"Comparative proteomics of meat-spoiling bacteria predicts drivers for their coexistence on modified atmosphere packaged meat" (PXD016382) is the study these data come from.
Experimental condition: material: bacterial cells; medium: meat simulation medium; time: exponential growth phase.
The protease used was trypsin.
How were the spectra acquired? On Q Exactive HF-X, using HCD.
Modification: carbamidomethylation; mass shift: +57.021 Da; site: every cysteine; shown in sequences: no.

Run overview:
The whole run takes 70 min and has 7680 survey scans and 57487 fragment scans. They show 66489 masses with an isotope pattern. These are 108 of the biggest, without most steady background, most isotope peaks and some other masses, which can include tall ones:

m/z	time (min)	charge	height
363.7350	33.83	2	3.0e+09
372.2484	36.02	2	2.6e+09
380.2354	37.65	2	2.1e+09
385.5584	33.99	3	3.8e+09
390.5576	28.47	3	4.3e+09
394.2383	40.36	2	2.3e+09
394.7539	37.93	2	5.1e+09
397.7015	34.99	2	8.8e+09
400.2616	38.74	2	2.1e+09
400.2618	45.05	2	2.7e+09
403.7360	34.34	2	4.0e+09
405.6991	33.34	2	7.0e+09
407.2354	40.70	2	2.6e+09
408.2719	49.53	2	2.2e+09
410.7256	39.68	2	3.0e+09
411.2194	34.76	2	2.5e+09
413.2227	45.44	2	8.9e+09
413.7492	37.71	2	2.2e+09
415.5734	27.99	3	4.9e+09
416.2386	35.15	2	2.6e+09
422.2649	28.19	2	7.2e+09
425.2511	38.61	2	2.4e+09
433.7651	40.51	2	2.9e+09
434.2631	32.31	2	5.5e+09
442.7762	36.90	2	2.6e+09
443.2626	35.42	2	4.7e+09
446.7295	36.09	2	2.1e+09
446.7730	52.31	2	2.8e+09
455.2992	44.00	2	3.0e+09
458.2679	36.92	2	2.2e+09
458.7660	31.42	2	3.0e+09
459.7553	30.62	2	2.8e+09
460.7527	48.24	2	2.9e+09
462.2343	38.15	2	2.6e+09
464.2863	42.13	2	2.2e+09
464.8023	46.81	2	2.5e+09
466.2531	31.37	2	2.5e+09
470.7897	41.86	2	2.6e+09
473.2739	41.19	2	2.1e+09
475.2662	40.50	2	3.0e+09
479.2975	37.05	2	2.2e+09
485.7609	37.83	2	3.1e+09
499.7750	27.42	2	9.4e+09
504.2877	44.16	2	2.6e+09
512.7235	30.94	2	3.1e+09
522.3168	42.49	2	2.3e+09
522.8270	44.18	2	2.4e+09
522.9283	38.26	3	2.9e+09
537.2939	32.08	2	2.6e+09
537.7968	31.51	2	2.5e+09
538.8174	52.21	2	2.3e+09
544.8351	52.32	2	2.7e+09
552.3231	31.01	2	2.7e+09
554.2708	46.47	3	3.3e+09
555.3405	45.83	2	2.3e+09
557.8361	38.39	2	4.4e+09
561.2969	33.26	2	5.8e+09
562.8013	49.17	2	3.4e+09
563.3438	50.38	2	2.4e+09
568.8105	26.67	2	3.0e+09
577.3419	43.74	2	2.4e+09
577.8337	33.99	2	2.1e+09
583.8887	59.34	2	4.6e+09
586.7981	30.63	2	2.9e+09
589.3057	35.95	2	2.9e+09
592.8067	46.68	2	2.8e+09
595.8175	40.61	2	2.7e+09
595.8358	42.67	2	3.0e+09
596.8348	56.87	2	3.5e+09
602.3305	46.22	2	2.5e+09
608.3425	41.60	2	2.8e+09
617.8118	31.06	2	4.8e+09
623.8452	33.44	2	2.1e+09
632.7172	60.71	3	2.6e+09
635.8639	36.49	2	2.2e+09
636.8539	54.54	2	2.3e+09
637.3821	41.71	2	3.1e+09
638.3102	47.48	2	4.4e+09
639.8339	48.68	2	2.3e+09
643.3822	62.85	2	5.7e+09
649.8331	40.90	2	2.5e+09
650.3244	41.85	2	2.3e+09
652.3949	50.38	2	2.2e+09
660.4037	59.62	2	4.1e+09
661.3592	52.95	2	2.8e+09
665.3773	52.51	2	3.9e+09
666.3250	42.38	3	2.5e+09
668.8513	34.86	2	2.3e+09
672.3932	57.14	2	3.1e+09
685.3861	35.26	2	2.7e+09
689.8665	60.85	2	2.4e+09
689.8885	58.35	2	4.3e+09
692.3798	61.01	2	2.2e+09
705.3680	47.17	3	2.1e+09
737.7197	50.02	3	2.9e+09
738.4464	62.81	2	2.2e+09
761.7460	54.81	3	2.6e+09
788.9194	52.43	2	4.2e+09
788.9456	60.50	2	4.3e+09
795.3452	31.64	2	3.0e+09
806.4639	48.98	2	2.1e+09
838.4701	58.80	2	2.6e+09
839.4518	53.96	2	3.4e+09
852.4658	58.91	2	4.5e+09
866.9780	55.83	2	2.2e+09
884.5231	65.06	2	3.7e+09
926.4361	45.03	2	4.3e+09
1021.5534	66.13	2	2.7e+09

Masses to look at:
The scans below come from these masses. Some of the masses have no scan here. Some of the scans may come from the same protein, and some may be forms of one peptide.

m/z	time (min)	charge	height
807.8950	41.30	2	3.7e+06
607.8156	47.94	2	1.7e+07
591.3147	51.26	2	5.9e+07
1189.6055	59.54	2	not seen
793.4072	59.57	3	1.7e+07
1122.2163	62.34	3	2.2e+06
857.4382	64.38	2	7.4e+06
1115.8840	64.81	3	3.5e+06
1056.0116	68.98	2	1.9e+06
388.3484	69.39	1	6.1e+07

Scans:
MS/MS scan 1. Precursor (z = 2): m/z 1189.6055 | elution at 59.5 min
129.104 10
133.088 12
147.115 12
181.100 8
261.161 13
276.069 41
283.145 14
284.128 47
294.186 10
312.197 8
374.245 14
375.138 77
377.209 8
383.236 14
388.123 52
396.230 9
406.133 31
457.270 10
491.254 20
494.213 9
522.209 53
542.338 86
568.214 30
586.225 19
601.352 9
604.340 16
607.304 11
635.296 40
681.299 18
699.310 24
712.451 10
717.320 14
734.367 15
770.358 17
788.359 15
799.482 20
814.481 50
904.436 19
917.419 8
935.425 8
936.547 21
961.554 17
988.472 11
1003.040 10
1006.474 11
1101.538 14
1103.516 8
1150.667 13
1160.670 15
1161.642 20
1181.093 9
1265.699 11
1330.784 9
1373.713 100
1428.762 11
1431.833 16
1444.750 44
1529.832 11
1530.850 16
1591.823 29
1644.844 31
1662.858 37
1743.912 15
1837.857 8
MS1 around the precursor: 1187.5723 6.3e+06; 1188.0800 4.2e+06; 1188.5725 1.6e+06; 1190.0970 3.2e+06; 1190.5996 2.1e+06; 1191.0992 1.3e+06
Fragment annotation: [(147.115, "y1 +K"), (542.338, "y5"), (712.451, "y7 +GI"), (799.482, "y8 +S"), (936.547, "y9 +H"), (1150.667, "y11 +TL"), (1265.699, "y12 +D"), (1428.762, "y13 +Y"), (1529.832, "y14 +T"), (1644.844, "y15 +D"), (1743.912, "y16 +V"), (276.069, "b2 +DC"), (375.138, "b3 +V"), (522.209, "b4 +F"), (635.296, "b5 +L"), (734.367, "b6 +V"), (129.104, "y1-H2O"), (494.213, "a4"), (1181.093, "precursor-NH3++"), (283.145, "int. PNA"), (396.230, "int. IPNA")]
Rank 1: DCVFLVDTYDTLHSGIPNAIK (secure)
From: Nicotinate phosphoribosyltransferase (CNY62_01005, A0A1D2LI65)
Another precursor seems to contribute: TMGTLDTQVTGITTETQLILNK (2+, m/z 1189.64): y2 261.161, y3 374.245, y10 1160.670, y12 1330.784, y13 1431.833

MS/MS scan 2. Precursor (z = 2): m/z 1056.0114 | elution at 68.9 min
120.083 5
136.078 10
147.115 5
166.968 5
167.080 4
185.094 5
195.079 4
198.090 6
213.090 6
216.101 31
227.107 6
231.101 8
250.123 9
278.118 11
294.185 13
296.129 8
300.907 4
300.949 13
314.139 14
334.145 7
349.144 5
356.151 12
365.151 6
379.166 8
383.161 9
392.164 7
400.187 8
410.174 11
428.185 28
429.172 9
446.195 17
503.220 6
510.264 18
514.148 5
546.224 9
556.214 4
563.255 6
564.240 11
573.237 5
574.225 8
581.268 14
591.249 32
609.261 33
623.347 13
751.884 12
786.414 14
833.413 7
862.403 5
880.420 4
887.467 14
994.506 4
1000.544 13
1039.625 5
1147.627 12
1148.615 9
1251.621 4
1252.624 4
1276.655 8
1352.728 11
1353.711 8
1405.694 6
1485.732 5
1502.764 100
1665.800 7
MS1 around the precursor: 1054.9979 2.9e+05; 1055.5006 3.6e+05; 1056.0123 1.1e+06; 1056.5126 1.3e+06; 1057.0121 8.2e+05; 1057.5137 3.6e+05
Fragment annotation: [(147.115, "y1 +K"), (294.185, "y2 +F"), (510.264, "y4 +SE"), (623.347, "y5 +L"), (786.414, "y6 +Y"), (887.467, "y7 +T"), (1000.544, "y8 +L"), (1147.627, "y9 +F"), (1276.655, "y10 +E"), (1405.694, "y11 +E"), (1502.764, "y12 +P"), (751.884, "y12++"), (833.413, "y13++ +Y"), (231.101, "b2 +ET"), (446.195, "b4 +TN"), (609.261, "b5 +Y"), (1485.732, "y12-NH3"), (213.090, "b2-H2O"), (314.139, "b3-H2O"), (428.185, "b4-H2O"), (429.172, "b4-NH3"), (591.249, "b5-H2O"), (581.268, "a5"), (198.090, "int. TN-H2O"), (216.101, "int. TN"), (227.107, "int. PE"), (250.123, "int. NY-CO"), (278.118, "int. NY"), (356.151, "int. PEE"), (379.166, "int. TNY"), (503.220, "int. PEEF"), (120.083, "Imm-F"), (136.078, "Imm-Y")]
Rank 1: ETTNYPEEFLTYLSEFK (secure)
From: Nicotinate phosphoribosyltransferase (CNY62_01005, A0A1D2LI65)

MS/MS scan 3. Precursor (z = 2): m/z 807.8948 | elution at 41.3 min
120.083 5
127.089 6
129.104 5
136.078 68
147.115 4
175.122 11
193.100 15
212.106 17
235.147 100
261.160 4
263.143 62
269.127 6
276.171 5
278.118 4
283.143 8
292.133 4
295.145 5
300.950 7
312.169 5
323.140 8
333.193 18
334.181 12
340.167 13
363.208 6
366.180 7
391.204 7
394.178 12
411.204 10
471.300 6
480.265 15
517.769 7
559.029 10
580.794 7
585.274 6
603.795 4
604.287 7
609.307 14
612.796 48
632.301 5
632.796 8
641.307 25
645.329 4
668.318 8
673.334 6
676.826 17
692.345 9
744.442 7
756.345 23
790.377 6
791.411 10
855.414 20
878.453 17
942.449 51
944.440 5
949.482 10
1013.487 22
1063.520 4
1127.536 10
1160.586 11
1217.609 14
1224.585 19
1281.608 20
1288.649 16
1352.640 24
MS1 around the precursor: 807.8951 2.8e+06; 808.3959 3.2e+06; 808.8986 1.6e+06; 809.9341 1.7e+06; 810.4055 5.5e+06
Fragment annotation: [(175.122, "y1 +R"), (276.171, "y2 +T"), (333.193, "y3 +G"), (480.265, "y4 +F"), (609.307, "y5 +E"), (756.345, "y6 +M(+15.99)"), (855.414, "y7 +V"), (942.449, "y8 +S"), (1013.487, "y9 +A"), (1127.536, "y10 +N"), (1224.585, "y11 +P"), (612.796, "y11++"), (1281.608, "y12 +G"), (641.307, "y12++"), (1352.640, "y13 +A"), (676.826, "y13++"), (263.143, "b2 +YV"), (334.181, "b3 +A"), (391.204, "b4 +G"), (673.334, "b7 +PNA"), (692.345, "y6-CH4SO"), (791.411, "y7-CH4SO"), (878.453, "y8-CH4SO"), (949.482, "y9-CH4SO"), (1160.586, "y11-CH4SO"), (580.794, "y11-CH4SO++"), (603.795, "y11-H2O++"), (604.287, "y11-NH3++"), (1217.609, "y12-CH4SO"), (632.301, "y12-H2O++"), (632.796, "y12-NH3++"), (1288.649, "y13-CH4SO"), (668.318, "y13-NH3++"), (585.274, "b6-NH3"), (235.147, "a2"), (363.208, "a4"), (212.106, "int. PN"), (269.127, "int. GPN"), (283.143, "int. PNA"), (340.167, "int. AGPN"), (120.083, "Imm-F"), (136.078, "Imm-Y")]
Rank 1: YVAGPNASVM(+15.99)EFGTR (secure)
From: Nicotinate phosphoribosyltransferase (CNY62_01005, A0A1D2LI65)

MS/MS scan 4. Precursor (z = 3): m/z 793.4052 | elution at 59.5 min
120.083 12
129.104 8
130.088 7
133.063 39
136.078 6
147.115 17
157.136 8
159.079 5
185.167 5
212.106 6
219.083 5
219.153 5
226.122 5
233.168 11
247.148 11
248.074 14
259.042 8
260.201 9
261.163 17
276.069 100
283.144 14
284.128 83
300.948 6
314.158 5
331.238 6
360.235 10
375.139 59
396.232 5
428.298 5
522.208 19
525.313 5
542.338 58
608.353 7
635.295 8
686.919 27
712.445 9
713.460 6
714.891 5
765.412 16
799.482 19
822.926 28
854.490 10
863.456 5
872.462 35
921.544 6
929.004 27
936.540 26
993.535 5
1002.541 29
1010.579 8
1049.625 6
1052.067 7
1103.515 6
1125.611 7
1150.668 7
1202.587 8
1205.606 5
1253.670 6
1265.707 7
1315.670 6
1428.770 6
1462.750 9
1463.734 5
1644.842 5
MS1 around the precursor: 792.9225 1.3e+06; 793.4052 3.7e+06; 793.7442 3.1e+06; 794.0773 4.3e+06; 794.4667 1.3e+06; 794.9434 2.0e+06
The same neutral mass as scan 1, in a different charge state and at about the same time. Recurring here: scan 1's y5, y7, y8, y9, y11, y12, y13 and y15.
Fragment annotation: [(147.115, "y1 +K"), (260.201, "y2 +I"), (331.238, "y3 +A"), (542.338, "y5 +PN"), (712.445, "y7 +GI"), (799.482, "y8 +S"), (936.540, "y9 +H"), (1049.625, "y10 +L"), (525.313, "y10++"), (1150.668, "y11 +T"), (1265.707, "y12 +D"), (1428.770, "y13 +Y"), (714.891, "y13++"), (765.412, "y14++ +T"), (1644.842, "y15 +D"), (822.926, "y15++"), (872.462, "y16++ +V"), (929.004, "y17++ +L"), (1002.541, "y18++ +F"), (1052.067, "y19++ +V"), (276.069, "b2 +DC"), (375.139, "b3 +V"), (522.208, "b4 +F"), (635.295, "b5 +L"), (129.104, "y1-H2O"), (130.088, "y1-NH3"), (863.456, "y16-H2O++"), (993.535, "y18-H2O++"), (248.074, "a2"), (212.106, "int. PN"), (219.153, "int. VF-CO"), (233.168, "int. FL-CO"), (247.148, "int. VF"), (261.163, "int. FL"), (283.144, "int. PNA"), (360.235, "int. VFL"), (396.232, "int. IPNA"), (120.083, "Imm-F"), (136.078, "Imm-Y")]
Rank 1: DCVFLVDTYDTLHSGIPNAIK (secure)
From: Nicotinate phosphoribosyltransferase (CNY62_01005, A0A1D2LI65)

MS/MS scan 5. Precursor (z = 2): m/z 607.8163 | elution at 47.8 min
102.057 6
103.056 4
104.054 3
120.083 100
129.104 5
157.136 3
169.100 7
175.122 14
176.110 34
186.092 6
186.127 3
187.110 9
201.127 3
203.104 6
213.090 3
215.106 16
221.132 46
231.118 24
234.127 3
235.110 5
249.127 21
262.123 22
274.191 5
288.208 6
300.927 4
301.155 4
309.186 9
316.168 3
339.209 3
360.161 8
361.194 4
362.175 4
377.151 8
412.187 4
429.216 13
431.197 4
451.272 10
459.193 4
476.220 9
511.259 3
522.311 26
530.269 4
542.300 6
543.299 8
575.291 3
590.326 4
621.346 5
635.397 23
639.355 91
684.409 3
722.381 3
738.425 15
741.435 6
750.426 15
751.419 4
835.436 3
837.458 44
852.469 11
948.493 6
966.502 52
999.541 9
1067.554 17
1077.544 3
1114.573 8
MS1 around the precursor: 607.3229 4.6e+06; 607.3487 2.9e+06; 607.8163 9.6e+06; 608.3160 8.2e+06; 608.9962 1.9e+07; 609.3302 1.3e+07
Fragment annotation: [(175.122, "y1 +R"), (288.208, "y2 +L"), (451.272, "y3 +Y"), (522.311, "y4 +A"), (635.397, "y5 +I"), (750.426, "y6 +D"), (837.458, "y7 +S"), (966.502, "y8 +E"), (1067.554, "y9 +T"), (249.127, "b2 +FT"), (948.493, "y8-H2O"), (231.118, "b2-H2O"), (360.161, "b3-H2O"), (221.132, "a2"), (235.110, "int. AY"), (102.057, "Imm-E"), (120.083, "Imm-F")]
Rank 1: FTESDIAYLR (secure)
From: Nicotinate phosphoribosyltransferase (CNY62_01005, A0A1D2LI65)

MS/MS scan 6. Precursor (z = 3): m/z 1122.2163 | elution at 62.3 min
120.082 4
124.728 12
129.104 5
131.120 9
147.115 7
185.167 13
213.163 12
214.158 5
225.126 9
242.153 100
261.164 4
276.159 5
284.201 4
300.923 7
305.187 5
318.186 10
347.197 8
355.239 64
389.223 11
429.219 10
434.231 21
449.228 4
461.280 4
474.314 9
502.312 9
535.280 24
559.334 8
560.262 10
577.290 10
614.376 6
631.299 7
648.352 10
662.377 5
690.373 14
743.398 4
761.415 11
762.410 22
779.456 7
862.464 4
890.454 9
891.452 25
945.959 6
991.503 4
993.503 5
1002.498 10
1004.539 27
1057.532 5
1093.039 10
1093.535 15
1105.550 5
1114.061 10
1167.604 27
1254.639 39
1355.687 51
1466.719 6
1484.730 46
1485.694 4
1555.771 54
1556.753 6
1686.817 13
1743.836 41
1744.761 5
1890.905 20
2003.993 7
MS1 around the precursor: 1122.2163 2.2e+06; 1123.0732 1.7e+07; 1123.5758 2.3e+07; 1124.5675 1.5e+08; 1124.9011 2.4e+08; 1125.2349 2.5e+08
Fragment annotation: -
Rank 1: unknown

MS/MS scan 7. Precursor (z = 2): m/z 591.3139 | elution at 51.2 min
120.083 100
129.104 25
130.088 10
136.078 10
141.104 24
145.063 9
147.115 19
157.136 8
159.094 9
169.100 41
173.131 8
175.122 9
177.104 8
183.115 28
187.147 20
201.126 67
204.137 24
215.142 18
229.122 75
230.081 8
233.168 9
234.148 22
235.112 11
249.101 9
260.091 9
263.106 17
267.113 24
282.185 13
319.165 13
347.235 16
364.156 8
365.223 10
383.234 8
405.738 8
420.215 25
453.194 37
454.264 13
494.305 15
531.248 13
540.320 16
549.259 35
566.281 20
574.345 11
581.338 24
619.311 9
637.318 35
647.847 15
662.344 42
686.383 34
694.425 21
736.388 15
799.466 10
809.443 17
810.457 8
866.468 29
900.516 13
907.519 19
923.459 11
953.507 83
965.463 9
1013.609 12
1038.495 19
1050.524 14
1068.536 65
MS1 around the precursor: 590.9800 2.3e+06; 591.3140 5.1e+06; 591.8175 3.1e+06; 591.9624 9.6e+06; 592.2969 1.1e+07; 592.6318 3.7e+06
Fragment annotation: [(147.115, "y1 +K"), (234.148, "y2 +S"), (347.235, "y3 +L"), (494.305, "y4 +F"), (581.338, "y5 +S"), (694.425, "y6 +L"), (866.468, "y8 +GD"), (953.507, "y9 +S"), (1068.536, "y10 +D"), (229.122, "b2 +ID"), (129.104, "y1-H2O"), (130.088, "y1-NH3"), (1050.524, "y10-H2O"), (201.126, "a2"), (145.063, "int. SG"), (235.112, "int. SF"), (260.091, "int. DSG"), (120.083, "Imm-F")]
Rank 1: IDSGDLSFLSK (secure)
From: Nicotinate phosphoribosyltransferase (CNY62_01005, A0A1D2LI65)

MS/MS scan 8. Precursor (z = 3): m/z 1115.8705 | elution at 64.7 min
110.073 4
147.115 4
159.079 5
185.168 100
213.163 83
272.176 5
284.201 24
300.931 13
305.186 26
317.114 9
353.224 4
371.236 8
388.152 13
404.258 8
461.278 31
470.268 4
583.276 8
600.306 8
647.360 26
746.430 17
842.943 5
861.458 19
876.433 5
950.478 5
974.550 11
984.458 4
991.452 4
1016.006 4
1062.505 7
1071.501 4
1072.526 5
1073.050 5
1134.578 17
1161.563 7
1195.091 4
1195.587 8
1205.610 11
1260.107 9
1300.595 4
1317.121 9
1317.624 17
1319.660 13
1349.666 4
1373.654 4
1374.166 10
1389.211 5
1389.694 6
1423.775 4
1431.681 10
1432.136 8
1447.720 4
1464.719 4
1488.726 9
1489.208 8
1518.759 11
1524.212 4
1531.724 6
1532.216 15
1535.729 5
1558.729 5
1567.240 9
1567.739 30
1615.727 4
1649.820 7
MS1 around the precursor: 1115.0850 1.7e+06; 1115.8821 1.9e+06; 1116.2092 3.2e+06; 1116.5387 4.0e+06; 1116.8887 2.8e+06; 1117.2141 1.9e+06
Fragment annotation: [(147.115, "y1 +K"), (305.186, "y3 +GT"), (404.258, "y4 +V"), (461.278, "y5 +G"), (647.360, "y6 +W"), (746.430, "y7 +V"), (861.458, "y8 +D"), (974.550, "y9 +I"), (1134.578, "y10 +C"), (1205.610, "y11 +A"), (1319.660, "y12 +N"), (1447.720, "y13 +Q"), (1518.759, "y14 +A"), (950.478, "y17++ +HLM"), (1016.006, "y18++ +M"), (1195.091, "y21++ +NMI"), (1317.121, "y23++ +DE"), (1373.654, "y24++ +L"), (1531.724, "y27++ +SND"), (1567.240, "y28++ +A"), (213.163, "b2 +IV"), (284.201, "b3 +A"), (371.236, "b4 +S"), (600.306, "b6 +ND"), (1071.501, "b10"), (1300.595, "b23++"), (1558.729, "y28-NH3++"), (353.224, "b4-H2O"), (583.276, "b6-NH3"), (1062.505, "b19-NH3++"), (185.168, "a2"), (159.079, "int. AS"), (317.114, "int. SND"), (388.152, "int. ASND"), (110.073, "Imm-H"), (1195.587, "y21++ 13C"), (1317.624, "y23++ 13C"), (1374.166, "y24++ 13C"), (1532.216, "y27++ 13C"), (1567.739, "y28++ 13C")]
Rank 1: IVASNDLDENMIMHLMAQNACIDVWGVGTK (probable)
From: Nicotinate phosphoribosyltransferase (CNY62_01005, A0A1D2LI65)

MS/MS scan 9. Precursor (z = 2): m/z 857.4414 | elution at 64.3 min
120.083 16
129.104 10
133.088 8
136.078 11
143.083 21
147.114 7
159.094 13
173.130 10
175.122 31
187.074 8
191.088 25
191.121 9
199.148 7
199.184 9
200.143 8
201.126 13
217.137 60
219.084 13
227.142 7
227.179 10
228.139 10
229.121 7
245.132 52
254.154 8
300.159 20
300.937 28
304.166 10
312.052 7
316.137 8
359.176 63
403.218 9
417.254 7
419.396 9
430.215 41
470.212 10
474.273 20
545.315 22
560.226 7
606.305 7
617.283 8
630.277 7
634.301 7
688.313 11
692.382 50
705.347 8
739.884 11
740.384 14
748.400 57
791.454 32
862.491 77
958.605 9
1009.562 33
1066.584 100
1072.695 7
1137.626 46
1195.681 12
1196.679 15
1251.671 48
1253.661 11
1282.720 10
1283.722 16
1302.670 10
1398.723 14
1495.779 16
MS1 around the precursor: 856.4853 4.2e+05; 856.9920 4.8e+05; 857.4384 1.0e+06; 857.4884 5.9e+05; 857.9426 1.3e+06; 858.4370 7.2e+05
Fragment annotation: [(175.122, "y1 +R"), (304.166, "y2 +E"), (417.254, "y3 +L"), (474.273, "y4 +G"), (545.315, "y5 +A"), (692.382, "y6 +F"), (791.454, "y7 +V"), (862.491, "y8 +A"), (1009.562, "y9 +F"), (1066.584, "y10 +G"), (1137.626, "y11 +A"), (1251.671, "y12 +N"), (1398.723, "y13 +F"), (1495.779, "y14 +P"), (748.400, "y14++"), (219.084, "b2 +SM"), (316.137, "b3 +P"), (739.884, "y14-NH3++"), (560.226, "b5-NH3"), (630.277, "b6-H2O"), (191.088, "a2"), (217.137, "int. PF-CO"), (245.132, "int. PF"), (300.159, "int. GLE"), (359.176, "int. PFN"), (430.215, "int. PFNA"), (120.083, "Imm-F"), (740.384, "y14-NH3++ 13C")]
Rank 1: SMPFNAGFAVFAGLER (secure)
From: Nicotinate phosphoribosyltransferase (CNY62_01005, A0A1D2LI65)

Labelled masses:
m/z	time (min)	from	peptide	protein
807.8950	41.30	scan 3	YVAGPNASVM(+15.99)EFGTR	Nicotinate phosphoribosyltransferase (A0A1D2LI65)
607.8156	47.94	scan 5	FTESDIAYLR	Nicotinate phosphoribosyltransferase (A0A1D2LI65)
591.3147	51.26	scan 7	IDSGDLSFLSK	Nicotinate phosphoribosyltransferase (A0A1D2LI65)
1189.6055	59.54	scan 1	DCVFLVDTYDTLHSGIPNAIK	Nicotinate phosphoribosyltransferase (A0A1D2LI65)
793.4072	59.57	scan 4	DCVFLVDTYDTLHSGIPNAIK	Nicotinate phosphoribosyltransferase (A0A1D2LI65)
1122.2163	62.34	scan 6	unknown	-
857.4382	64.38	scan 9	SMPFNAGFAVFAGLER	Nicotinate phosphoribosyltransferase (A0A1D2LI65)
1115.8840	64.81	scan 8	IVASNDLDENMIMHLMAQNACIDVWGVGTK	Nicotinate phosphoribosyltransferase (A0A1D2LI65)
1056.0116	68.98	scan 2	ETTNYPEEFLTYLSEFK	Nicotinate phosphoribosyltransferase (A0A1D2LI65)
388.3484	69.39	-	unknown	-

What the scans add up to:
- Scans 1, 2, 3, 4, 5, 7, 8 and 9: 7 peptides of Nicotinate phosphoribosyltransferase (CNY62_01005, A0A1D2LI65). These scans cover residues 43-58, 68-94, 150-164, 228-248, 264-274 and 290-319 of its 497 residues.